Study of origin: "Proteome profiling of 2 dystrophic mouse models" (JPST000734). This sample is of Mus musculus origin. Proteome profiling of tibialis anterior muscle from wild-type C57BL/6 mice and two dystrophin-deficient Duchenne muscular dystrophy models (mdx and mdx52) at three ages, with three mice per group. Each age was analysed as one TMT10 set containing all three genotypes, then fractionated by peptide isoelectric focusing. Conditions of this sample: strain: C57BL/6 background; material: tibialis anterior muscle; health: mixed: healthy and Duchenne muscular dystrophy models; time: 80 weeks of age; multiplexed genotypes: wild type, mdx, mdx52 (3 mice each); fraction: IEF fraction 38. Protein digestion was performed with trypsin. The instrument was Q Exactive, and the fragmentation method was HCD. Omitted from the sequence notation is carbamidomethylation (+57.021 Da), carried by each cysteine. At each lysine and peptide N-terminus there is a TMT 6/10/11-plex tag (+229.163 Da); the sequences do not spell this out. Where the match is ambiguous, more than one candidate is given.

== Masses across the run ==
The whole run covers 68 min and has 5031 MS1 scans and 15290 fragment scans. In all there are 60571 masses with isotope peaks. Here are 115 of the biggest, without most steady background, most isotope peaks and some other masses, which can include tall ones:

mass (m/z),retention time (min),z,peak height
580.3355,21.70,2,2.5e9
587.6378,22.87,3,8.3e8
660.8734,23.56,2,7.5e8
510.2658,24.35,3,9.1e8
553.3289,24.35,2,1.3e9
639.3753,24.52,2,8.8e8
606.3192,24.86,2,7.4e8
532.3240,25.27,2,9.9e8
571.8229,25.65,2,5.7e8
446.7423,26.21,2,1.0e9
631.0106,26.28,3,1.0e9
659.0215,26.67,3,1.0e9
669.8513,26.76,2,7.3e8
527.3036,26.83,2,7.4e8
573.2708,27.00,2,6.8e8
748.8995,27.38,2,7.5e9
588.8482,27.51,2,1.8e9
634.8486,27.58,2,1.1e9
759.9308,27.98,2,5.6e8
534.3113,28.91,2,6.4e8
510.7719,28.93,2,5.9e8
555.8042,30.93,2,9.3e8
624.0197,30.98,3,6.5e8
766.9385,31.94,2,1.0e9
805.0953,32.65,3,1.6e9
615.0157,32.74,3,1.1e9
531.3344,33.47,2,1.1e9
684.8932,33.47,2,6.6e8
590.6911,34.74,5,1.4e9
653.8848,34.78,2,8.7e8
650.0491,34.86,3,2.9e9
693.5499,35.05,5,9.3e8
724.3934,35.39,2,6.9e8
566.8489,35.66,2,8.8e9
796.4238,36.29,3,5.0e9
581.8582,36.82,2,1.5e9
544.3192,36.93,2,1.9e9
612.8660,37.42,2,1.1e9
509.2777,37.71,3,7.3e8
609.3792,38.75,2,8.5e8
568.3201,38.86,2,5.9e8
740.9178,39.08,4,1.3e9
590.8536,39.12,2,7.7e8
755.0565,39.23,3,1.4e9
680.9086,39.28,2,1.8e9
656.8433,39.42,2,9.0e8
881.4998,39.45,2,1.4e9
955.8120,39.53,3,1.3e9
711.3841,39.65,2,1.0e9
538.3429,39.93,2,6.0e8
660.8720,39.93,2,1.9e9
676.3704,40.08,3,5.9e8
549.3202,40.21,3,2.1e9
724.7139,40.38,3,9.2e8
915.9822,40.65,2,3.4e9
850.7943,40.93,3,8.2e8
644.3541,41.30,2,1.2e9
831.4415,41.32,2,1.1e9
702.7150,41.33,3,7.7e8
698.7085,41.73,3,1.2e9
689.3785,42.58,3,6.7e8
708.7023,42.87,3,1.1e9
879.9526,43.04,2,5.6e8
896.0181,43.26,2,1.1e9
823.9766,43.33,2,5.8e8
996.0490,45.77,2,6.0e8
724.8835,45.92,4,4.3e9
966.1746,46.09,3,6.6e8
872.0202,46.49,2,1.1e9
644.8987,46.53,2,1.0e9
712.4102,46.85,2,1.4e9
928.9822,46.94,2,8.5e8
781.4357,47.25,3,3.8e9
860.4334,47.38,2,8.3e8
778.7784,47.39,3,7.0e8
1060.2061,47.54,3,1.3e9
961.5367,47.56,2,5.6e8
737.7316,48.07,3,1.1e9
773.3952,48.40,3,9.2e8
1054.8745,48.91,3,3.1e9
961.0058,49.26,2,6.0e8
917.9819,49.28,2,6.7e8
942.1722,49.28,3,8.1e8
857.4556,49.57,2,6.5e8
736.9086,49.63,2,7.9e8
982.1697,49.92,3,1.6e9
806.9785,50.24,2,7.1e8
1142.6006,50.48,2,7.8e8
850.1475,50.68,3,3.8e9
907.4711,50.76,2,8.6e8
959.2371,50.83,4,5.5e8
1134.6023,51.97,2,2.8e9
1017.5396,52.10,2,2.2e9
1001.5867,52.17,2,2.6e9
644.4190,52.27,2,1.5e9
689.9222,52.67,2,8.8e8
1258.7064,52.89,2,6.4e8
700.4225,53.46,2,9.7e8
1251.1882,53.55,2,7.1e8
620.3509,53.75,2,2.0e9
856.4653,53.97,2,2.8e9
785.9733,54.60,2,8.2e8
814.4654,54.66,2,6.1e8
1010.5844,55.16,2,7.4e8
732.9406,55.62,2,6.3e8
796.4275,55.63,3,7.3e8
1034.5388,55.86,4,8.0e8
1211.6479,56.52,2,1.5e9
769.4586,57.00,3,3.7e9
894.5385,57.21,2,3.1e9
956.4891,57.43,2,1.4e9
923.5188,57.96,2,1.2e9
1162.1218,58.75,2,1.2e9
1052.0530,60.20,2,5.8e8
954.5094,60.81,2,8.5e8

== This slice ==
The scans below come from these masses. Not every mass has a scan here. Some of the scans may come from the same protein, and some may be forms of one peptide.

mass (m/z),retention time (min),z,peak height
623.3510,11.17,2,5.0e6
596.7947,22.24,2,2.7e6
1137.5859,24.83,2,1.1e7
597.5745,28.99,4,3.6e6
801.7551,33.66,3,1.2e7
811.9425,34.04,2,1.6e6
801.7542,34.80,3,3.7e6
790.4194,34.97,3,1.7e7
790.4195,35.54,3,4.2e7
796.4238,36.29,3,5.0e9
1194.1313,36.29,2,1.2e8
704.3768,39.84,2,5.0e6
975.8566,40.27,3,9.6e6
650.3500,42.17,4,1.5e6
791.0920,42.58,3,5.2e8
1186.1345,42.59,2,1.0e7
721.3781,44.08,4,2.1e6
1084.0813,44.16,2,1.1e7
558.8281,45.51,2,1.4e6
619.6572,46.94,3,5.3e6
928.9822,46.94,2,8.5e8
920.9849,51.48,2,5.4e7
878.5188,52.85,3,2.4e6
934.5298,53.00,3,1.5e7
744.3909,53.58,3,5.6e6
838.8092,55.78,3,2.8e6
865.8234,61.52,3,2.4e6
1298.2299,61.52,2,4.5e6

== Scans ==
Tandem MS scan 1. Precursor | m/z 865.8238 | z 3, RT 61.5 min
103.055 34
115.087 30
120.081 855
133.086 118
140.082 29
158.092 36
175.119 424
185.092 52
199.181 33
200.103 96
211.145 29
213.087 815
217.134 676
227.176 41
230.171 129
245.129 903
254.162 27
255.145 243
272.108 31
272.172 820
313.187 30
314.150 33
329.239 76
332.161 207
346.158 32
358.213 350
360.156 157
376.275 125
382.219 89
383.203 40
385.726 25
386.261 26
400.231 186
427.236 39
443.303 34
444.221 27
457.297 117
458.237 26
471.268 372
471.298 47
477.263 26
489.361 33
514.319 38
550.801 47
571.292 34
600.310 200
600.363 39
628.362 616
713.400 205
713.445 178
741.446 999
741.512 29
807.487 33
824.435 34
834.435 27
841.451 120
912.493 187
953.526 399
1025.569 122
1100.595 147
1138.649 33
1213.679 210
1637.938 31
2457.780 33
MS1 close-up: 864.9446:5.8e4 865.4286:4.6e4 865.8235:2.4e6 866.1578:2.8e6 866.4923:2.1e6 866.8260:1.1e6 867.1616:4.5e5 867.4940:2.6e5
Top hit: VGAGNLPDFLPFLLAQIEAQPR (0.99)
From: Cullin-associated NEDD8-dissociated protein 2 (Cand2, Q6ZQ73)
Ion assignments:
m/z 120.08: imm F
m/z 158.09: y1-NH3
m/z 175.12: y1
m/z 185.09: PD-CO internal
m/z 199.18: LL-CO internal
m/z 200.10: AQ internal
m/z 211.15: LP internal
m/z 213.09: PD internal
m/z 217.13: PF-CO internal
m/z 227.18: LL internal
m/z 230.17: cleaved tag
m/z 245.13: PF internal
m/z 254.16: y2-H2O
m/z 255.15: y2-NH3
m/z 272.17: y2
m/z 313.19: LAQ internal
m/z 329.24: b1
m/z 358.21: FLP internal
m/z 360.16: PDF internal
m/z 382.22: y3-H2O
m/z 383.20: y3-NH3
m/z 386.26: b2
m/z 400.23: y3
m/z 457.30: b3
m/z 471.27: y4
m/z 471.30: LPFL internal
m/z 514.32: b4
m/z 600.31: y5
m/z 600.36: a5
m/z 628.36: b5
m/z 713.40: y6
m/z 741.45: b6
m/z 824.44: y7-NH3
m/z 841.45: y7
m/z 912.49: y8
m/z 953.53: b8
m/z 1025.57: y9
m/z 1100.60: b9
m/z 1138.65: y10
m/z 1213.68: b10

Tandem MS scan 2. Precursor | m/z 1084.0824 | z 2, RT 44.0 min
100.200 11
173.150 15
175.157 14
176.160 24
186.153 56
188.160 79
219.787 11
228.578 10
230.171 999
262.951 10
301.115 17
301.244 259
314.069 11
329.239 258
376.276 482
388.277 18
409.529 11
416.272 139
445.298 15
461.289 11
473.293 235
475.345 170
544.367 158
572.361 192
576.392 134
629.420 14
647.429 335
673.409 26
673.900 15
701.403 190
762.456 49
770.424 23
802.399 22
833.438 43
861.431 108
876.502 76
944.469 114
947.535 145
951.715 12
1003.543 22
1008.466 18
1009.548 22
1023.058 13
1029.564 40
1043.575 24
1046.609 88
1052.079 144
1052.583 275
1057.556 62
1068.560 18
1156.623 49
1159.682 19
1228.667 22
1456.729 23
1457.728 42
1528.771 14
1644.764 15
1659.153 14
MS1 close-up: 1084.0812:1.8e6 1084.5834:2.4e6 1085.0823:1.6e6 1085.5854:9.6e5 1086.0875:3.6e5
Top hit: VSGVECM[+15.9949]IVANDATVK (0.99)
From: Methylcrotonoyl-CoA carboxylase beta chain, mitochondrial (Mccc2, Q3ULD5)
Ion assignments:
m/z 230.17: cleaved tag
m/z 301.12: AND internal
m/z 301.24: a1
m/z 329.24: b1
m/z 376.28: y1
m/z 388.28: a2
m/z 416.27: b2
m/z 445.30: a3
m/z 473.29: b3
m/z 475.35: y2
m/z 544.37: a4
m/z 572.36: b4
m/z 576.39: y3
m/z 629.42: y4-H2O
m/z 647.43: y4
m/z 673.41: a5
m/z 701.40: b5
m/z 762.46: y5
m/z 833.44: a6
m/z 861.43: b6
m/z 876.50: y6
m/z 944.47: b7-CH4SO
m/z 947.54: y7
m/z 1008.47: b7
m/z 1046.61: y8
m/z 1052.08: precursor-CH4SO²⁺
m/z 1052.58: precursor-CH4SO²⁺ M+1
m/z 1057.56: b8-CH4SO
m/z 1156.62: b9-CH4SO
m/z 1159.68: y9
m/z 1456.73: b12-CH4SO

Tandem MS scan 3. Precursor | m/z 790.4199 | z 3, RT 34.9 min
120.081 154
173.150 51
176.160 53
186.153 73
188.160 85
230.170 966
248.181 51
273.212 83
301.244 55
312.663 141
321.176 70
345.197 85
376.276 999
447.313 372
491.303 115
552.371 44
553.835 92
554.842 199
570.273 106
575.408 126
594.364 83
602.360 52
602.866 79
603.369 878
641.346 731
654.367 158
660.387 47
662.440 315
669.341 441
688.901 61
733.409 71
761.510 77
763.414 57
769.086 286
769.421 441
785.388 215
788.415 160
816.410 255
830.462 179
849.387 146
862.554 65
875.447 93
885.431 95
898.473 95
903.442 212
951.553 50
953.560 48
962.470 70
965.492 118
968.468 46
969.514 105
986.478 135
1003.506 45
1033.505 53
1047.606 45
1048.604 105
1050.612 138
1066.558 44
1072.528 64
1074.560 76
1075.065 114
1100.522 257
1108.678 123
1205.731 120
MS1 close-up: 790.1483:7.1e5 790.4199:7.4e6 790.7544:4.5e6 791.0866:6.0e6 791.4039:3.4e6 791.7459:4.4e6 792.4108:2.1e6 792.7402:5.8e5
Top hit: DD[-18.0106]QVFSM[+15.9949]NPPKYDK (0.85)
From: Myosin-4 (Myh4, Q5SX39)
Ion assignments:
m/z 120.08: imm F
m/z 230.17: cleaved tag
m/z 345.20: b1
m/z 376.28: y1
m/z 491.30: y2
m/z 552.37: PPK internal
m/z 554.84: y5²⁺
m/z 570.27: b3
m/z 594.36: y6-H2O²⁺
m/z 603.37: y6²⁺
m/z 641.35: a4
m/z 654.37: y3
m/z 660.39: y7²⁺
m/z 669.34: b4
m/z 733.41: PKYD internal
m/z 769.09: precursor-CH4SO³⁺
m/z 769.42: precursor-CH4SO³⁺ M+1
m/z 788.42: a5
m/z 816.41: b5
m/z 830.46: PPKYD internal
m/z 875.45: a6
m/z 885.43: b6-H2O
m/z 903.44: b6
m/z 986.48: b7-CH4SO
m/z 1100.52: b8-CH4SO
m/z 1108.68: y5
m/z 1205.73: y6

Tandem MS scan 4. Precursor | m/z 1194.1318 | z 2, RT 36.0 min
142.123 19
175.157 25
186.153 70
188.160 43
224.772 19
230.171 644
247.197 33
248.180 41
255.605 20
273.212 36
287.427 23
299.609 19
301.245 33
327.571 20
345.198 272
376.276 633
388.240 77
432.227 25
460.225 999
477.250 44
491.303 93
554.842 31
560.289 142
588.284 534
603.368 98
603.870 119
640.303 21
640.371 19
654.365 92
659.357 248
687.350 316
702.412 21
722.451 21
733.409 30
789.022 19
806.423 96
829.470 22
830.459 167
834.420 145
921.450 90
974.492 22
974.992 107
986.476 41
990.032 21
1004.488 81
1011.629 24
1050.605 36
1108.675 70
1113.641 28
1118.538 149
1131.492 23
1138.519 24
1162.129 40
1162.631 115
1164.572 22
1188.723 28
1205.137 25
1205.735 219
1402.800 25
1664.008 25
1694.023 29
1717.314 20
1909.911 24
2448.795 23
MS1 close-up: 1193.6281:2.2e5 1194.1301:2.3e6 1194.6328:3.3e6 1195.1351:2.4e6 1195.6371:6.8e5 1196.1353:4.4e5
Compared with scan 3, the neutral mass is about 18.01 Da heavier. Recurring here: that scan's b1, y1, y2, y3, y5 and y6. Shifted by that mass: that scan's b3 to 588.28, b4 to 687.35, b5 to 834.42, b6 to 921.45.
Top hit: DDQVFSM[+15.9949]NPPKYDK (0.99)
From: Myosin-4 (Myh4, Q5SX39)
Ion assignments:
m/z 230.17: cleaved tag
m/z 345.20: b1
m/z 376.28: y1
m/z 432.23: a2
m/z 460.23: b2
m/z 491.30: y2
m/z 560.29: a3
m/z 588.28: b3
m/z 654.37: y3
m/z 659.36: a4
m/z 687.35: b4
m/z 733.41: PKYD internal
m/z 806.42: a5
m/z 830.46: PPKYD internal
m/z 834.42: b5
m/z 921.45: b6
m/z 1004.49: b7-CH4SO
m/z 1011.63: y4
m/z 1108.68: y5
m/z 1118.54: b8-CH4SO
m/z 1162.13: precursor-CH4SO²⁺
m/z 1205.74: y6

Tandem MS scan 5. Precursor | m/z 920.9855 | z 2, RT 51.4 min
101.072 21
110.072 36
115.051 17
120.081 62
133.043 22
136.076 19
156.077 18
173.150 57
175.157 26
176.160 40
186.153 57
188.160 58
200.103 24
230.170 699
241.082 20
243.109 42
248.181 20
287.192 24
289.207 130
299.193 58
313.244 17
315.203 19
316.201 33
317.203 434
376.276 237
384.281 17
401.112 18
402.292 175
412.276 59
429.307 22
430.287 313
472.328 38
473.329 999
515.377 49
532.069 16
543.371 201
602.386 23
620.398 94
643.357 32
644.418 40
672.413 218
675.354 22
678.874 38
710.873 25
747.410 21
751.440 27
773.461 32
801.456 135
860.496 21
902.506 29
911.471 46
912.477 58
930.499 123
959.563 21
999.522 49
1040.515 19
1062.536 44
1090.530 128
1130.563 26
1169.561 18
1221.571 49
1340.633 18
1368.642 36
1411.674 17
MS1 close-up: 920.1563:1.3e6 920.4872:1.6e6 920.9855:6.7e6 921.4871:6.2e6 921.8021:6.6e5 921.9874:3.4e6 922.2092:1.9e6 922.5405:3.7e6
Top hit: SILEEECMFPK (0.99)
From: Myosin-4 (Myh4, Q5SX39) (or a close relative)
Ion assignments:
m/z 120.08: imm F
m/z 133.04: imm C(cam)
m/z 230.17: cleaved tag
m/z 289.21: a1
m/z 317.20: b1
m/z 376.28: y1
m/z 402.29: a2
m/z 412.28: b2-H2O
m/z 430.29: b2
m/z 473.33: y2
m/z 515.38: a3
m/z 543.37: b3
m/z 602.39: y3-H2O
m/z 620.40: y3
m/z 644.42: a4
m/z 672.41: b4
m/z 751.44: y4
m/z 773.46: a5
m/z 801.46: b5
m/z 902.51: a6
m/z 911.47: y5
m/z 912.48: precursor-NH3²⁺
m/z 930.50: b6
m/z 1040.52: y6
m/z 1062.54: a7
m/z 1090.53: b7
m/z 1169.56: y7
m/z 1221.57: b8
m/z 1368.64: b9
m/z 1411.67: y9

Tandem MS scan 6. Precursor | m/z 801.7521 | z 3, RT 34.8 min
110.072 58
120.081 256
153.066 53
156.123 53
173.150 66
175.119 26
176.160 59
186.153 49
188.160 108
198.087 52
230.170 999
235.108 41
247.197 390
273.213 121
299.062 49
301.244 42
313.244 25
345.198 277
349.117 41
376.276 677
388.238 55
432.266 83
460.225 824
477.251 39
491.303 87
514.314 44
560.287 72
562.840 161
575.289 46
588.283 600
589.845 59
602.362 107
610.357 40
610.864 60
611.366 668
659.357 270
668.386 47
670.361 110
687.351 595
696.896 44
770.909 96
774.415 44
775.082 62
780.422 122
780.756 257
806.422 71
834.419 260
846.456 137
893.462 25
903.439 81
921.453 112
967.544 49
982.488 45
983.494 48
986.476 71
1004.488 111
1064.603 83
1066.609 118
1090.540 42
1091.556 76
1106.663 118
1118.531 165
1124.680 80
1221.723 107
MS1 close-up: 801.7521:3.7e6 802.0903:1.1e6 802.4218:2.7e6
Top hit: no confident match

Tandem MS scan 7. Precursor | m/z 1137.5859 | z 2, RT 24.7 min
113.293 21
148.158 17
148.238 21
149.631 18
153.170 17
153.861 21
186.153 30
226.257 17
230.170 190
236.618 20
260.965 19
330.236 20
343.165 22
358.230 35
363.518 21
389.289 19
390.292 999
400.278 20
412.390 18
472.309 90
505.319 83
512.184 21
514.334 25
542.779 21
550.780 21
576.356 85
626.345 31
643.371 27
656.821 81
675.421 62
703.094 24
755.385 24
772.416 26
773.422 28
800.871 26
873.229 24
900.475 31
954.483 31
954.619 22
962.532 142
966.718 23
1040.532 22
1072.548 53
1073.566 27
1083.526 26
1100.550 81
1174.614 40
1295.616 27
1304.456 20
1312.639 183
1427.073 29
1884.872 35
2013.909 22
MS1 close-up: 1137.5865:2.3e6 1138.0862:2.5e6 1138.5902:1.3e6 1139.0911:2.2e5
Top hit: no reliable match

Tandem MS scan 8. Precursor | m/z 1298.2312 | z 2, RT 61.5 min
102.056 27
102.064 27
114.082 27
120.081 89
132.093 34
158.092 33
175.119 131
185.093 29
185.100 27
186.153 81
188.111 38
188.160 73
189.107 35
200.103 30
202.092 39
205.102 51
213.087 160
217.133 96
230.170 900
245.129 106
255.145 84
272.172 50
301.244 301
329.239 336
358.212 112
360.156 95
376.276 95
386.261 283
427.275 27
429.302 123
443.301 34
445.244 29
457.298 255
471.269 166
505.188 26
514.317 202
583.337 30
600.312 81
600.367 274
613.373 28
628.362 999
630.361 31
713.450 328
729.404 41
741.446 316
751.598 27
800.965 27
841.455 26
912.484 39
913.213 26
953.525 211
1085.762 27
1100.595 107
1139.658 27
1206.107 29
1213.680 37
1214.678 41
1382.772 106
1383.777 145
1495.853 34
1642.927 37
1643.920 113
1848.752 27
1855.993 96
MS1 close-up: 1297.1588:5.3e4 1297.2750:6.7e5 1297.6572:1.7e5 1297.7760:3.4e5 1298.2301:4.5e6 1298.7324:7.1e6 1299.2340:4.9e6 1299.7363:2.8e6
The same neutral mass as scan 1, in a different charge state and at about the same time. Recurring here: scan 1's b9, b10, y1, y2, y4, y5, y7 and y8.
Top hit: VGAGNLPDFLPFLLAQIEAQPR (0.99)
From: Cullin-associated NEDD8-dissociated protein 2 (Cand2, Q6ZQ73)
Ion assignments:
m/z 102.06: imm E
m/z 120.08: imm F
m/z 158.09: y1-NH3
m/z 175.12: y1
m/z 185.09: PD-CO internal
m/z 200.10: AQ internal
m/z 213.09: PD internal
m/z 217.13: PF-CO internal
m/z 230.17: cleaved tag
m/z 245.13: PF internal
m/z 255.15: y2-NH3
m/z 272.17: y2
m/z 301.24: a1
m/z 329.24: b1
m/z 358.21: FLP internal
m/z 360.16: PDF internal
m/z 386.26: b2
m/z 429.30: a3
m/z 457.30: b3
m/z 471.27: y4
m/z 514.32: b4
m/z 600.31: y5
m/z 600.37: a5
m/z 628.36: b5
m/z 713.45: a6
m/z 741.45: b6
m/z 841.46: y7
m/z 912.48: y8
m/z 953.53: b8
m/z 1100.60: b9
m/z 1213.68: b10
m/z 1214.68: b10 M+1
m/z 1382.77: y12
m/z 1383.78: y12 M+1
m/z 1495.85: y13
m/z 1642.93: y14

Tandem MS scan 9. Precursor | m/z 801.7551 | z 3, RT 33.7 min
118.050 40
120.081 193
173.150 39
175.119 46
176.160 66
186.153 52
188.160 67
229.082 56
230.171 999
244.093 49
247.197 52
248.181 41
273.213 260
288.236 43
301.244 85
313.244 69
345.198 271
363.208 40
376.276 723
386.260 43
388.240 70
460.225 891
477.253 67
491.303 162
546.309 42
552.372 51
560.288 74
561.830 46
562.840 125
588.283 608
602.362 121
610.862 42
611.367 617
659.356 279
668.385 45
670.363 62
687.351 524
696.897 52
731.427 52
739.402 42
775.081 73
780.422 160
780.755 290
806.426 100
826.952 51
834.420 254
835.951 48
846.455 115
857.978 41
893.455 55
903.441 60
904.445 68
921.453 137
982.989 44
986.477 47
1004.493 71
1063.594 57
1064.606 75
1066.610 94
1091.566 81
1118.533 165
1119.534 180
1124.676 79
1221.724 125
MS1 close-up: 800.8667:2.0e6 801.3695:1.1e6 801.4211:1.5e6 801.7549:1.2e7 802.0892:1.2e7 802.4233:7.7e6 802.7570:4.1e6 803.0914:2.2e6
Top hit: DDQVFSM[+15.9949]NPP[+15.9949]KYDK (0.50)
From: Myosin-4 (Myh4, Q5SX39), if the peptide is right
Ion assignments:
m/z 120.08: imm F
m/z 230.17: cleaved tag
m/z 244.09: DQ internal
m/z 345.20: b1
m/z 376.28: y1
m/z 460.23: b2
m/z 491.30: y2
m/z 560.29: a3
m/z 562.84: y5²⁺
m/z 588.28: b3
m/z 602.36: y6-H2O²⁺
m/z 611.37: y6²⁺
m/z 659.36: a4
m/z 668.39: y7²⁺
m/z 687.35: b4
m/z 731.43: PP[+15.9949]KY internal
m/z 780.42: precursor-CH4SO³⁺
m/z 780.76: precursor-CH4SO³⁺ M+1
m/z 806.43: a5
m/z 834.42: b5
m/z 846.46: PP[+15.9949]KYD internal
m/z 893.46: a6
m/z 903.44: b6-H2O
m/z 904.45: b6-H2O M+1
m/z 921.45: b6
m/z 1004.49: b7-CH4SO
m/z 1118.53: b8-CH4SO
m/z 1119.53: b8-CH4SO M+1
m/z 1124.68: y5
m/z 1221.72: y6

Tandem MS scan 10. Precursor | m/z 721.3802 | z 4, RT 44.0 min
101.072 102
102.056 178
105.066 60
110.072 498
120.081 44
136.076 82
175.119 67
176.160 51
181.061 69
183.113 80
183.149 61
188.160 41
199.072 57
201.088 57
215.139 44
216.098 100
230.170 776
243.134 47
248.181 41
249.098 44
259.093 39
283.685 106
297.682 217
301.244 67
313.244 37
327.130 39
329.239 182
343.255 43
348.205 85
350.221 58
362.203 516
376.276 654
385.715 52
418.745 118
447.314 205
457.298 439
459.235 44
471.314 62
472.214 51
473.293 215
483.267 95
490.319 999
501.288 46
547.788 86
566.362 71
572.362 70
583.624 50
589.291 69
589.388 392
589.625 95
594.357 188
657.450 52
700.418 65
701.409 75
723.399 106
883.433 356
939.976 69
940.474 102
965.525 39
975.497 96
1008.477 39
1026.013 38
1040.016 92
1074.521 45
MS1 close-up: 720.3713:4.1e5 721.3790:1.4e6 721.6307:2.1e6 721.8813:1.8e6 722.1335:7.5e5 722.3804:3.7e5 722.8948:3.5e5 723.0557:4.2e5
Top hit: VQHELEEAEERADIAESQVNK (0.99)
From: a variant or close relative of Myosin-4 (Myh4, Q5SX39)
Ion assignments:
m/z 101.07: imm Q
m/z 102.06: imm E
m/z 110.07: imm H
m/z 201.09: EA internal
m/z 215.14: EL-CO internal
m/z 216.10: SQ internal
m/z 230.17: cleaved tag
m/z 243.13: EL internal
m/z 259.09: EE internal
m/z 297.68: b3²⁺
m/z 301.24: a1
m/z 329.24: b1
m/z 362.20: b4²⁺
m/z 376.28: y1
m/z 418.75: b5²⁺
m/z 457.30: b2
m/z 472.21: ERAD internal
m/z 473.29: y2-NH3
m/z 483.27: b6²⁺
m/z 490.32: y2
m/z 547.79: b7²⁺
m/z 566.36: a3
m/z 572.36: y3-NH3
m/z 589.29: b13³⁺
m/z 589.39: y3
m/z 589.63: b13³⁺ M+1
m/z 594.36: b3
m/z 700.42: y4-NH3
m/z 723.40: b4
m/z 883.43: b13²⁺
m/z 939.98: b14²⁺
m/z 940.47: b14²⁺ M+1
m/z 965.53: b6
m/z 975.50: b15²⁺
m/z 1040.02: b16²⁺
m/z 1074.52: b17-H2O²⁺

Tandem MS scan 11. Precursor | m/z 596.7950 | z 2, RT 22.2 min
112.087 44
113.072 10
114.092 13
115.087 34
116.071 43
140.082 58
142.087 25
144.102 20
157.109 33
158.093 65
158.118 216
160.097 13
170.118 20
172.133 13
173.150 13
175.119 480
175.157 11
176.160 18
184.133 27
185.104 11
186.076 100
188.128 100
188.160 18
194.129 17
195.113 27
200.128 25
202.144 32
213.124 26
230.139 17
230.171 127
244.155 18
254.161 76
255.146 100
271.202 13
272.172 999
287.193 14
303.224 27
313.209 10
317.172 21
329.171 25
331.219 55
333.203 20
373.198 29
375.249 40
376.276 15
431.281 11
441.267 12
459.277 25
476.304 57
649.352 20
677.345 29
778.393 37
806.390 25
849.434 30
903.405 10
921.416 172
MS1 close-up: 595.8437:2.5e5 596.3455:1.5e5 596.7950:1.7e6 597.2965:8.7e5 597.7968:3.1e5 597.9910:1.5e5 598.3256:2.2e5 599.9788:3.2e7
Top hit: TQW[+31.9898]EDPR (0.90)
From: E3 ubiquitin-protein ligase NEDD4 (Nedd4, P46935) (or a close relative)
Ion assignments:
m/z 112.09: imm R-NH3
m/z 157.11: y1-H2O
m/z 158.09: y1-NH3
m/z 175.12: y1
m/z 230.17: cleaved tag
m/z 254.16: y2-H2O
m/z 255.15: y2-NH3
m/z 272.17: y2
m/z 303.22: a1
m/z 331.22: b1
m/z 431.28: a2
m/z 441.27: b2-H2O
m/z 459.28: b2
m/z 649.35: a3
m/z 677.35: b3
m/z 778.39: a4
m/z 806.39: b4
m/z 903.41: b5-H2O
m/z 921.42: b5

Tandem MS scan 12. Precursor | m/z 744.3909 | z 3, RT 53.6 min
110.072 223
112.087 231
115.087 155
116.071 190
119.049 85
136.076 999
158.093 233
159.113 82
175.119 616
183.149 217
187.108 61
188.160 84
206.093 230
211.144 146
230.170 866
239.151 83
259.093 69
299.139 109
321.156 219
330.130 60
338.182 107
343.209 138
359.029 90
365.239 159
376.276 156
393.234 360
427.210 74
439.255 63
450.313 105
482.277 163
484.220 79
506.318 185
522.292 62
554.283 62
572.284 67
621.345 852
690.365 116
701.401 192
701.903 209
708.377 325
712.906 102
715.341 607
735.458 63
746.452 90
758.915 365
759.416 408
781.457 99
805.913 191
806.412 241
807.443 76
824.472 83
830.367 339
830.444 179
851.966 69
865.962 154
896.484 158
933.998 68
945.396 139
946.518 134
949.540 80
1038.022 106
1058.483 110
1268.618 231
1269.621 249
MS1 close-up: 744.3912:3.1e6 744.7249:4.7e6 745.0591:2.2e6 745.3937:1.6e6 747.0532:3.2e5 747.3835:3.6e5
Top hit: YLDSVRPLLDDE[+14.0157]AYYR (0.90)
From: Carnitine O-palmitoyltransferase 1, muscle isoform (Cpt1b, Q924X2)
Ion assignments:
m/z 112.09: imm R-NH3
m/z 136.08: imm Y
m/z 158.09: y1-NH3
m/z 159.11: SV-CO internal
m/z 175.12: y1
m/z 183.15: PL-CO internal
m/z 187.11: SV internal
m/z 211.14: PL internal
m/z 230.17: cleaved tag
m/z 259.09: DE[+14.0157] internal
m/z 321.16: y2-NH3
m/z 330.13: DE[+14.0157]A internal
m/z 338.18: y2
m/z 343.21: SVR internal
m/z 365.24: a1
m/z 393.23: b1
m/z 439.26: PLLD internal
m/z 482.28: b6²⁺
m/z 484.22: y3-NH3
m/z 506.32: b2
m/z 522.29: b7-NH3²⁺
m/z 554.28: PLLDD internal
m/z 572.28: y4
m/z 621.35: b3
m/z 690.37: b4-H2O
m/z 701.40: b10²⁺
m/z 701.90: b10²⁺ M+1
m/z 708.38: b4
m/z 715.34: y5
m/z 758.92: b11²⁺
m/z 759.42: b11²⁺ M+1
m/z 805.91: y13²⁺
m/z 806.41: y13²⁺ M+1
m/z 807.44: b5
m/z 830.37: y6
m/z 830.44: b12²⁺
m/z 865.96: b13²⁺
m/z 945.40: y7
m/z 946.52: b6-NH3
m/z 1058.48: y8
m/z 1268.62: y10
m/z 1269.62: y10 M+1

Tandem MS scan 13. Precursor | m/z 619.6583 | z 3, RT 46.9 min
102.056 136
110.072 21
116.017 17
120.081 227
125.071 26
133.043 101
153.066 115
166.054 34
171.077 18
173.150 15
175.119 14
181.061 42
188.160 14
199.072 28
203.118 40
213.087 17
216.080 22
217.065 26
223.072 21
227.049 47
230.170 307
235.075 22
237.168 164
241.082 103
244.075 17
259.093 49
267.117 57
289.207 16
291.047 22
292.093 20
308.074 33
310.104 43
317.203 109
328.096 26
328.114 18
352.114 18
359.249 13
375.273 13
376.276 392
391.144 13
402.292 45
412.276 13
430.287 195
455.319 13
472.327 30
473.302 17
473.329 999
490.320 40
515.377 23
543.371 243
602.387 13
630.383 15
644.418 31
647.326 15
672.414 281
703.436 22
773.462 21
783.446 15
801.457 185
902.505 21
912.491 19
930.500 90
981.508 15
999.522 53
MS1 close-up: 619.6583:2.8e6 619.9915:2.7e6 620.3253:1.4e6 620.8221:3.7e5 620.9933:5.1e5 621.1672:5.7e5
Against scan 5, this peptide measures about 16.00 Da heavier. Shared peaks include scan 5's b1, b2, b3, b4, b5, b6, y1 and y2.
Top hit: SILEEECM[+15.9949]FPK (0.99)
From: Myosin-4 (Myh4, Q5SX39) (or a close relative)
Ion assignments:
m/z 102.06: imm E
m/z 120.08: imm F
m/z 133.04: imm C(cam)
m/z 230.17: cleaved tag
m/z 237.17: y2²⁺
m/z 241.08: EE-H2O internal
m/z 259.09: EE internal
m/z 289.21: a1
m/z 308.07: CM[+15.9949] internal
m/z 317.20: b1
m/z 359.25: y1-NH3
m/z 376.28: y1
m/z 402.29: a2
m/z 412.28: b2-H2O
m/z 430.29: b2
m/z 455.32: y2-H2O
m/z 473.33: y2
m/z 515.38: a3
m/z 543.37: b3
m/z 602.39: y3-H2O
m/z 644.42: a4
m/z 672.41: b4
m/z 703.44: y4-CH4SO
m/z 773.46: a5
m/z 783.45: b5-H2O
m/z 801.46: b5
m/z 902.51: a6
m/z 912.49: b6-H2O
m/z 930.50: b6

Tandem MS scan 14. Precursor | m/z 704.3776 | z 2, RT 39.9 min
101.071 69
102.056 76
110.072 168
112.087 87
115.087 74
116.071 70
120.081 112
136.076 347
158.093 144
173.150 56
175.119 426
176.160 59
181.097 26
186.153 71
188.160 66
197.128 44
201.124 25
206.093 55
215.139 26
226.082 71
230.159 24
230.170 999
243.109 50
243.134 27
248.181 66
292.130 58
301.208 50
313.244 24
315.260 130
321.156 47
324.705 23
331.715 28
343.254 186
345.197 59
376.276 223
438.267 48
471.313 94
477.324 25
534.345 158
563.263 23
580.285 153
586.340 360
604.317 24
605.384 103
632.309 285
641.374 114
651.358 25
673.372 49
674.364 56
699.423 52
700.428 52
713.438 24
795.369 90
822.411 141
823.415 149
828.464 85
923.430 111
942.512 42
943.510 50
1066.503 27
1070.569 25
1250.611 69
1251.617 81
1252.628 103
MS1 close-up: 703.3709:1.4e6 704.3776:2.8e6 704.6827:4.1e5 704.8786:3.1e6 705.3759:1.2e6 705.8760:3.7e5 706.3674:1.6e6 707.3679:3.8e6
Top hit: LQDLENQYR (0.99)
From: Kinesin-like protein KIF1C (Kif1c, O35071)
Ion assignments:
m/z 101.07: imm Q
m/z 102.06: imm E
m/z 112.09: imm R-NH3
m/z 136.08: imm Y
m/z 158.09: y1-NH3
m/z 175.12: y1
m/z 230.17: cleaved tag
m/z 315.26: a1
m/z 321.16: y2-NH3
m/z 343.25: b1
m/z 471.31: b2
m/z 563.26: y4-NH3
m/z 580.29: y4
m/z 586.34: b3
m/z 699.42: b4
m/z 822.41: y6
m/z 823.42: y6 M+1
m/z 828.46: b5
m/z 942.51: b6
m/z 943.51: b6 M+1
m/z 1070.57: b7

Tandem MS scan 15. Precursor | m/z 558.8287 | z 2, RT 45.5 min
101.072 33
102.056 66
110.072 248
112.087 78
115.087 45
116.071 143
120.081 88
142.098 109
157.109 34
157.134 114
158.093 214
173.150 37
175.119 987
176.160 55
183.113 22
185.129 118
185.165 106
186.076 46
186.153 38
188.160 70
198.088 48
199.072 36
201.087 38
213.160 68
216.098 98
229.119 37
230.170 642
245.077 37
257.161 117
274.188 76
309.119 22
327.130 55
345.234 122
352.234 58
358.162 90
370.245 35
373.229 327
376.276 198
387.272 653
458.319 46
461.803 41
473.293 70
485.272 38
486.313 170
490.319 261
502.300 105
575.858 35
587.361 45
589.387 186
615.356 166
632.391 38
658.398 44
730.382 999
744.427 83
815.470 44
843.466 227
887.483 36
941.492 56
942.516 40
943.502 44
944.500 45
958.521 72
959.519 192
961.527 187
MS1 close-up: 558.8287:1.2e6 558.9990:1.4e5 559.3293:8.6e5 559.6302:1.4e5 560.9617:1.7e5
Top hit: E[+14.0157]LEDLVR (0.90)
From: NAD-dependent protein deacetylase sirtuin-2 (Sirt2, Q8VDQ8)
Ion assignments:
m/z 102.06: imm E
m/z 112.09: imm R-NH3
m/z 157.11: y1-H2O
m/z 158.09: y1-NH3
m/z 175.12: y1
m/z 185.17: LV-CO internal
m/z 213.16: LV internal
m/z 229.12: DL internal
m/z 230.17: cleaved tag
m/z 245.08: ED internal
m/z 257.16: y2-NH3
m/z 274.19: y2
m/z 345.23: a1
m/z 358.16: LED internal
m/z 370.25: y3-NH3
m/z 373.23: b1
m/z 387.27: y3
m/z 458.32: a2
m/z 485.27: y4-NH3
m/z 486.31: b2
m/z 502.30: y4
m/z 587.36: a3
m/z 615.36: b3
m/z 730.38: b4
m/z 744.43: y6
m/z 815.47: a5
m/z 843.47: b5

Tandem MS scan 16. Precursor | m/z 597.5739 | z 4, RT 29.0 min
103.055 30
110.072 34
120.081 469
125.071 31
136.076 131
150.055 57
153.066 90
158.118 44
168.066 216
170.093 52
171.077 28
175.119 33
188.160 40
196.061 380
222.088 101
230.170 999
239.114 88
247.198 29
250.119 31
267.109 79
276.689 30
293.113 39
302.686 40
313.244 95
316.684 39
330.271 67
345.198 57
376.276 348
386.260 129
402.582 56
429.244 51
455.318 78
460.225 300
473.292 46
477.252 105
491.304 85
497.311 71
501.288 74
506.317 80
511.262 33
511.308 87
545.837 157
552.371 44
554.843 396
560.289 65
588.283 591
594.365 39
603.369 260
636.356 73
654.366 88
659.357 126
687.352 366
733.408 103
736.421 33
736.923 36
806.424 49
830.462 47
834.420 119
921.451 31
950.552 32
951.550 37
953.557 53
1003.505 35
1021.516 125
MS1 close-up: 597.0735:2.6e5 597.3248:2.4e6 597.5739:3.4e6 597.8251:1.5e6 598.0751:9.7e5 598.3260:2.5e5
Same neutral mass as scan 4, in a different charge state, but 7 min earlier. The peaks in common include that scan's b2, b3, b4, b5, b6, y1, y2 and y3.
Top hit: DDQVFSM[+15.9949]NPPKYDK (0.90)
From: Myosin-4 (Myh4, Q5SX39)
Ion assignments:
m/z 120.08: imm F
m/z 136.08: imm Y
m/z 230.17: cleaved tag
m/z 345.20: b1
m/z 376.28: y1
m/z 402.58: y6³⁺
m/z 455.32: PK internal
m/z 460.23: b2
m/z 473.29: y2-H2O
m/z 491.30: y2
m/z 497.31: y4-H2O²⁺
m/z 506.32: y4²⁺
m/z 545.84: y5-H2O²⁺
m/z 552.37: PPK internal
m/z 554.84: y5²⁺
m/z 560.29: a3
m/z 588.28: b3
m/z 594.37: y6-H2O²⁺
m/z 603.37: y6²⁺
m/z 636.36: y3-H2O
m/z 654.37: y3
m/z 659.36: a4
m/z 687.35: b4
m/z 733.41: PKYD internal
m/z 806.42: a5
m/z 830.46: PPKYD internal
m/z 834.42: b5
m/z 921.45: b6

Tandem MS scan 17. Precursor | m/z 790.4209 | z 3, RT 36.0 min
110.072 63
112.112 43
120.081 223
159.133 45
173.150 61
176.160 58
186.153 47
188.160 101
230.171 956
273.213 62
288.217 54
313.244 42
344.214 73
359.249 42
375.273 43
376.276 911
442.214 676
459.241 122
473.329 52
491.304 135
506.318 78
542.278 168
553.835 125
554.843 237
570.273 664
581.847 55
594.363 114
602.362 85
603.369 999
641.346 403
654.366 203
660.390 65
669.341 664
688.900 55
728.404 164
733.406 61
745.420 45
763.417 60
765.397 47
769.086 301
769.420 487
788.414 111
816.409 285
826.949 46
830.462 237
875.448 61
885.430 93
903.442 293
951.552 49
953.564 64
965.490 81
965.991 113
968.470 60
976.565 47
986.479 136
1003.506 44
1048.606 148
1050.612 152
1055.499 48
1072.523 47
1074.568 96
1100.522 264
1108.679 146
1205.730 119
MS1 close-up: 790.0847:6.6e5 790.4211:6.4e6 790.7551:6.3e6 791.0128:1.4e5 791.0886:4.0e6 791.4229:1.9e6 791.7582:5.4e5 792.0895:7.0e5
Top hit: D[-18.0106]DQVFSM[+15.9949]NPPKYDK (0.45) / DD[-18.0106]QVFSM[+15.9949]NPPKYDK (0.45)
From: Myosin-4 (Myh4, Q5SX39)
Ion assignments under the best match:
m/z 120.08: imm F
m/z 230.17: cleaved tag
m/z 359.25: y1-NH3
m/z 376.28: y1
m/z 442.21: b2
m/z 491.30: y2
m/z 506.32: y4²⁺
m/z 542.28: a3
m/z 554.84: y5²⁺
m/z 570.27: b3
m/z 594.36: y6-H2O²⁺
m/z 603.37: y6²⁺
m/z 641.35: a4
m/z 654.37: y3
m/z 660.39: y7²⁺
m/z 669.34: b4
m/z 733.41: PKYD internal
m/z 769.09: precursor-CH4SO³⁺
m/z 769.42: precursor-CH4SO³⁺ M+1
m/z 788.41: a5
m/z 816.41: b5
m/z 830.46: PPKYD internal
m/z 875.45: a6
m/z 885.43: b6-H2O
m/z 903.44: b6
m/z 986.48: b7-CH4SO
m/z 1100.52: b8-CH4SO
m/z 1108.68: y5
m/z 1205.73: y6

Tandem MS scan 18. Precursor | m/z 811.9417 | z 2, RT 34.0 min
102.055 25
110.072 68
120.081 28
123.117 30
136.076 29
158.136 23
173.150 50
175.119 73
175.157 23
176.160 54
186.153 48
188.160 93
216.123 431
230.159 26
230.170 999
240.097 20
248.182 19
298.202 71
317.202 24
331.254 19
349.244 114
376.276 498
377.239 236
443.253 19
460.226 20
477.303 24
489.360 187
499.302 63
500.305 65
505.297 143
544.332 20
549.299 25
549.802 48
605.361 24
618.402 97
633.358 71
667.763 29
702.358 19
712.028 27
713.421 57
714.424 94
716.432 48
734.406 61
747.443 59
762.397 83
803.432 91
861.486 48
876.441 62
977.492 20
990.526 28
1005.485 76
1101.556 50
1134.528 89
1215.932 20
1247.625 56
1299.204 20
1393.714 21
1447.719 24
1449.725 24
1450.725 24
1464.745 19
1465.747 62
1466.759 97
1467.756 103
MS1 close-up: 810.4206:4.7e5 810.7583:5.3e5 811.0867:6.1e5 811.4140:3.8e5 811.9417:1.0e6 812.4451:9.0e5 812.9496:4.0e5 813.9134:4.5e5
Top hit: FQQENEELK (0.99)
From: Microtubule-associated tumor suppressor 1 homolog (Mtus1, Q5HZI1)
Ion assignments:
m/z 102.06: imm E
m/z 120.08: imm F
m/z 230.17: cleaved tag
m/z 349.24: a1
m/z 376.28: y1
m/z 377.24: b1
m/z 477.30: a2
m/z 489.36: y2
m/z 505.30: b2
m/z 605.36: a3
m/z 618.40: y3
m/z 633.36: b3
m/z 734.41: a4
m/z 747.44: y4
m/z 762.40: b4
m/z 803.43: precursor-NH3²⁺
m/z 861.49: y5
m/z 876.44: b5
m/z 977.49: a6
m/z 990.53: y6
m/z 1005.49: b6
m/z 1101.56: y7-NH3
m/z 1134.53: b7

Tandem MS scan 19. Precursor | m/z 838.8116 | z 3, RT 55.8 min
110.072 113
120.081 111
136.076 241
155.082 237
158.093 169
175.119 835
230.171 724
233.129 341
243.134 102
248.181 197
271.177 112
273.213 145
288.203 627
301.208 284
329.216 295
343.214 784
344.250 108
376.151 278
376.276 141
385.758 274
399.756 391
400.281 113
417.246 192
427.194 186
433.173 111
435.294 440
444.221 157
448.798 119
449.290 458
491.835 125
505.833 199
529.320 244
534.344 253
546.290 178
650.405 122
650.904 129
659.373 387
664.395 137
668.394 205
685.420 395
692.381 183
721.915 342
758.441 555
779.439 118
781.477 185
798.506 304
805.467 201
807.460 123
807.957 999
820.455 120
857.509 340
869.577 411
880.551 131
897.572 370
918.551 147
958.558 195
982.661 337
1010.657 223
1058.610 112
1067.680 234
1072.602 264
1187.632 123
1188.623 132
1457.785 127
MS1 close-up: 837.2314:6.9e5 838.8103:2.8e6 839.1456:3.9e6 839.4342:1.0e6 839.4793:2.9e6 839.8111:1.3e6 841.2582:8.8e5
Top hit: RLGELVLGPYDNTVVLEELR (0.99)
From: Collagen alpha-1(XII) chain (Col12a1, Q60847)
Ion assignments:
m/z 136.08: imm Y
m/z 155.08: GP internal
m/z 158.09: y1-NH3
m/z 175.12: y1
m/z 230.17: cleaved tag
m/z 243.13: EL internal
m/z 271.18: y2-NH3
m/z 288.20: y2
m/z 343.21: b4²⁺
m/z 376.15: PYD internal
m/z 399.76: b5²⁺
m/z 417.25: y3
m/z 433.17: GPYD internal
m/z 449.29: b6²⁺
m/z 505.83: b7²⁺
m/z 534.34: b8²⁺
m/z 546.29: y4
m/z 659.37: y5
m/z 664.40: b10²⁺
m/z 668.39: b4-NH3
m/z 685.42: b4
m/z 721.92: b11²⁺
m/z 758.44: y6
m/z 781.48: b5-NH3
m/z 798.51: b5
m/z 820.46: b13-H2O²⁺
m/z 857.51: y7
m/z 869.58: a6
m/z 880.55: b6-NH3
m/z 897.57: b6
m/z 958.56: y8
m/z 982.66: a7
m/z 1010.66: b7
m/z 1067.68: b8
m/z 1072.60: y9
m/z 1187.63: y10

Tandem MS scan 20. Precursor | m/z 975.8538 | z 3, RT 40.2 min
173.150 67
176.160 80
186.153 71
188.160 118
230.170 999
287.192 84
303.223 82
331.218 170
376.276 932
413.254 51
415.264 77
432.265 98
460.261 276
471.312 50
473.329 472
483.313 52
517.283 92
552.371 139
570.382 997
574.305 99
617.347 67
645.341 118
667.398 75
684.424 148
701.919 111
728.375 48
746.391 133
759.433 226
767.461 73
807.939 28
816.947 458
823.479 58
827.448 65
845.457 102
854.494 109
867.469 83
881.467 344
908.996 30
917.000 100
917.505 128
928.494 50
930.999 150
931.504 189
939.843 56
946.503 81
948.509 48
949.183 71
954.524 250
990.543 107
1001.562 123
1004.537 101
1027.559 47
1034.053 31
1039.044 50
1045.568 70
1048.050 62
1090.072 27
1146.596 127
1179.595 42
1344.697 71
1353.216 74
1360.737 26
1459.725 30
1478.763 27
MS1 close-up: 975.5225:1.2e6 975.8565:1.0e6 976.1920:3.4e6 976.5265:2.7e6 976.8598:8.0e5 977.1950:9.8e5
Top hit: TEGGATVTVKDDQ[+0.9840]VFSM[+15.9949]NPPK (0.99)
From: Myosin-4 (Myh4, Q5SX39)
Ion assignments:
m/z 230.17: cleaved tag
m/z 303.22: a1
m/z 331.22: b1
m/z 376.28: y1
m/z 432.27: a2
m/z 460.26: b2
m/z 473.33: y2
m/z 517.28: b3
m/z 552.37: y3-H2O
m/z 570.38: y3
m/z 574.31: b4
m/z 617.35: a5
m/z 645.34: b5
m/z 667.40: y4-NH3
m/z 684.42: y4
m/z 701.92: b10²⁺
m/z 728.38: b6-H2O
m/z 746.39: b6
m/z 759.43: b11²⁺
m/z 767.46: y5-CH4SO
m/z 807.94: b12-H2O²⁺
m/z 816.95: b12²⁺
m/z 827.45: b7-H2O
m/z 845.46: b7
m/z 854.49: y6-CH4SO
m/z 881.47: b13²⁺
m/z 928.49: b8-H2O
m/z 931.00: b14²⁺
m/z 931.50: b14²⁺ M+1
m/z 946.50: b8
m/z 954.52: precursor-CH4SO³⁺
m/z 1001.56: y7-CH4SO
m/z 1004.54: b15²⁺
m/z 1027.56: b9-H2O
m/z 1039.04: b16-H2O²⁺
m/z 1045.57: b9
m/z 1048.05: b16²⁺
m/z 1344.70: y10-CH4SO
m/z 1459.73: y11-CH4SO

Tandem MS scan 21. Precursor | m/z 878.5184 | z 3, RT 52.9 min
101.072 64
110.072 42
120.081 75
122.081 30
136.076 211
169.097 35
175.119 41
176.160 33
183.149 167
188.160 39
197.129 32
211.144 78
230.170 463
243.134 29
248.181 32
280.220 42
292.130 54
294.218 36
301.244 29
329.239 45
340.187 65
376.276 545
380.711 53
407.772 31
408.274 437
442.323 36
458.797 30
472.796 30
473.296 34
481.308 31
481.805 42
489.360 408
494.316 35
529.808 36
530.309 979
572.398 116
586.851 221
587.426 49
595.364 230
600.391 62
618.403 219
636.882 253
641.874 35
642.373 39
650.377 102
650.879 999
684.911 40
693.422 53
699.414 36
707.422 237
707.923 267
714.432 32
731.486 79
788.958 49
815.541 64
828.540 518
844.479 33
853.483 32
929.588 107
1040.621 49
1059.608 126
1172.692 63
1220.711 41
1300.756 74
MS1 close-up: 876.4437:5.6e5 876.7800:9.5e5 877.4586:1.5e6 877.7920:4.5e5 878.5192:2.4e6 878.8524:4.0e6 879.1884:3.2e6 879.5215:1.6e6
Top hit: KLDEDLQLYQTPLELK (0.99)
From: Nuclear pore complex protein Nup98-Nup96 (Nup98, Q6PFD9)
Ion assignments:
m/z 101.07: imm Q
m/z 136.08: imm Y
m/z 183.15: PL-CO internal
m/z 211.14: PL internal
m/z 230.17: cleaved tag
m/z 243.13: LE internal
m/z 292.13: YQ internal
m/z 294.22: b1²⁺
m/z 340.19: PLE internal
m/z 376.28: y1
m/z 408.27: b3²⁺
m/z 472.80: b4²⁺
m/z 473.30: b4²⁺ M+1
m/z 489.36: y2
m/z 530.31: b5²⁺
m/z 586.85: b6²⁺
m/z 587.43: b1
m/z 600.39: y3-H2O
m/z 618.40: y3
m/z 641.87: b7-H2O²⁺
m/z 642.37: b7-H2O²⁺ M+1
m/z 650.88: b7²⁺
m/z 707.42: b8²⁺
m/z 707.92: b8²⁺ M+1
m/z 731.49: y4
m/z 788.96: b9²⁺
m/z 815.54: b3
m/z 828.54: y5
m/z 929.59: y6
m/z 1040.62: y7-NH3
m/z 1059.61: b5
m/z 1172.69: b6
m/z 1220.71: y8
m/z 1300.76: b7

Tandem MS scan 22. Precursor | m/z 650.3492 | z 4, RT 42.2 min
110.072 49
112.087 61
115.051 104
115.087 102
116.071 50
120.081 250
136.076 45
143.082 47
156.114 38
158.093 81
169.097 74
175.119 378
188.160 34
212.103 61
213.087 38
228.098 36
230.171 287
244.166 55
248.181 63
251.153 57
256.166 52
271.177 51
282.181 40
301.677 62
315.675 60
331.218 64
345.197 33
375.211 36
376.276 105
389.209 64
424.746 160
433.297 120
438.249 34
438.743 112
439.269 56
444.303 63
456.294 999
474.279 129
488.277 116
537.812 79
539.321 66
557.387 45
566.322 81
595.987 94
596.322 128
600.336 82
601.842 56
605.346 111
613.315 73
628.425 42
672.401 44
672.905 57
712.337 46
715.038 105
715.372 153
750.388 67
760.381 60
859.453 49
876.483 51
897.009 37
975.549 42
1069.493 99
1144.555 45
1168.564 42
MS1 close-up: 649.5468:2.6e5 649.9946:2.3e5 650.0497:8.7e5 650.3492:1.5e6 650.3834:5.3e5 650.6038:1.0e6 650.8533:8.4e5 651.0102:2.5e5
Top hit: DREFVVVGATNRPDELDPALR (0.90)
From: ATPase family gene 2 protein homolog B (Afg2b, A0A7N9VSG0)
Ion assignments:
m/z 112.09: imm R-NH3
m/z 120.08: imm F
m/z 158.09: y1-NH3
m/z 169.10: PA internal
m/z 175.12: y1
m/z 213.09: PD internal
m/z 230.17: cleaved tag
m/z 251.15: b2²⁺
m/z 256.17: VVG internal
m/z 271.18: y2-NH3
m/z 282.18: PAL internal
m/z 315.68: b3²⁺
m/z 345.20: b1
m/z 389.21: b4²⁺
m/z 438.74: b5²⁺
m/z 439.27: y4-NH3
m/z 456.29: y4
m/z 488.28: b6²⁺
m/z 537.81: b7²⁺
m/z 566.32: b8²⁺
m/z 595.99: b14³⁺
m/z 596.32: b14³⁺ M+1
m/z 601.84: b9²⁺
m/z 613.32: b3-NH3
m/z 715.04: b17³⁺
m/z 715.37: b17³⁺ M+1
m/z 760.38: b4-NH3
m/z 859.45: b5-NH3
m/z 876.48: b5
m/z 975.55: b6

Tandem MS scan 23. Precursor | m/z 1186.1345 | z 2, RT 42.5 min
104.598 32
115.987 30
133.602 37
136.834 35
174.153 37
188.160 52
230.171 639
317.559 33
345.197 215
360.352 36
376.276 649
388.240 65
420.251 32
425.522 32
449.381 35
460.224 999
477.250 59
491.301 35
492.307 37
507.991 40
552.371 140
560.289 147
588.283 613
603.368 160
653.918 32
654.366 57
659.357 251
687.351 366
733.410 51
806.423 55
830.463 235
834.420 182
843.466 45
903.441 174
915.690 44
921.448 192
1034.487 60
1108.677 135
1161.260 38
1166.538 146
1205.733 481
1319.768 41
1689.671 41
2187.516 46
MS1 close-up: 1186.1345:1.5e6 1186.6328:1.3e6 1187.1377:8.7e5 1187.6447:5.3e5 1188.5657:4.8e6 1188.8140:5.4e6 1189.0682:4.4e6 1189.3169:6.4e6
Relative to scan 4, this peptide measures about 15.99 Da lighter. Shared peaks include that scan's b4, b5, b6, y1, y2, y3, y5 and y6.
Top hit: DDQVFSMNPPKYDK (0.99)
From: Myosin-4 (Myh4, Q5SX39)
Ion assignments:
m/z 230.17: cleaved tag
m/z 345.20: b1
m/z 376.28: y1
m/z 460.22: b2
m/z 491.30: y2
m/z 552.37: PPK internal
m/z 560.29: a3
m/z 588.28: b3
m/z 654.37: y3
m/z 659.36: a4
m/z 687.35: b4
m/z 733.41: PKYD internal
m/z 806.42: a5
m/z 830.46: PPKYD internal
m/z 834.42: b5
m/z 903.44: b6-H2O
m/z 921.45: b6
m/z 1034.49: b7-H2O
m/z 1108.68: y5
m/z 1166.54: b8
m/z 1205.73: y6
m/z 1319.77: y7

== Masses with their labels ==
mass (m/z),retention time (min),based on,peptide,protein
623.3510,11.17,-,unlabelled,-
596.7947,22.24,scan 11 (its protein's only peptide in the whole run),TQW[+31.9898]EDPR,Nedd4 (or a close relative) (rests on one peptide)
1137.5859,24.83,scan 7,unlabelled,-
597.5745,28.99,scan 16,DDQVFSM[+15.9949]NPPKYDK,Myh4
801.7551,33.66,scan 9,DDQVFSM[+15.9949]NPP[+15.9949]KYDK (only a guess),"Myh4, if the peptide is right"
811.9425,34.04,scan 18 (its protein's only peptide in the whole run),FQQENEELK,Mtus1 (rests on one peptide)
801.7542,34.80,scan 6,unlabelled,-
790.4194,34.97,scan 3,DD[-18.0106]QVFSM[+15.9949]NPPKYDK,Myh4
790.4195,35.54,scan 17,D[-18.0106]DQVFSM[+15.9949]NPPKYDK (site uncertain),Myh4
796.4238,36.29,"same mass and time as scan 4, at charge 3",DDQVFSM[+15.9949]NPPKYDK,Myh4
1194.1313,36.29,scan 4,DDQVFSM[+15.9949]NPPKYDK,Myh4
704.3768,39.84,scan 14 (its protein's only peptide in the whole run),LQDLENQYR,Kif1c (rests on one peptide)
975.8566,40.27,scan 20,TEGGATVTVKDDQ[+0.9840]VFSM[+15.9949]NPPK,Myh4
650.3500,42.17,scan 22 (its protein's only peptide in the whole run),DREFVVVGATNRPDELDPALR,Afg2b (rests on one peptide)
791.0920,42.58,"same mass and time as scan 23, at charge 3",DDQVFSMNPPKYDK,Myh4
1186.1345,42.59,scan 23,DDQVFSMNPPKYDK,Myh4
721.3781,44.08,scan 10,VQHELEEAEERADIAESQVNK,a variant or close relative of Myh4
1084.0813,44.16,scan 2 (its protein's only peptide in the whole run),VSGVECM[+15.9949]IVANDATVK,Mccc2 (rests on one peptide)
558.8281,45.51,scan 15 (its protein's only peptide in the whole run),E[+14.0157]LEDLVR,Sirt2 (rests on one peptide)
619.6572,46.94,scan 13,SILEEECM[+15.9949]FPK,Myh4 (or a close relative)
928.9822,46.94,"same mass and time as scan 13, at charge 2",SILEEECM[+15.9949]FPK,Myh4 (or a close relative)
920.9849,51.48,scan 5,SILEEECMFPK,Myh4 (or a close relative)
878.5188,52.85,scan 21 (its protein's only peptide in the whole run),KLDEDLQLYQTPLELK,Nup98 (rests on one peptide)
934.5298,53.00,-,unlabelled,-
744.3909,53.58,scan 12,YLDSVRPLLDDE[+14.0157]AYYR,Cpt1b
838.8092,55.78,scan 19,RLGELVLGPYDNTVVLEELR,Col12a1
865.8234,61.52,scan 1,VGAGNLPDFLPFLLAQIEAQPR,Cand2
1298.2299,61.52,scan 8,VGAGNLPDFLPFLLAQIEAQPR,Cand2

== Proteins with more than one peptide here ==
- Scans 3, 4, 5, 10, 13, 16, 17, 20 and 23: 4 peptides of Myosin-4 (Myh4, Q5SX39) or of its close relatives. Scan 9 may belong here too.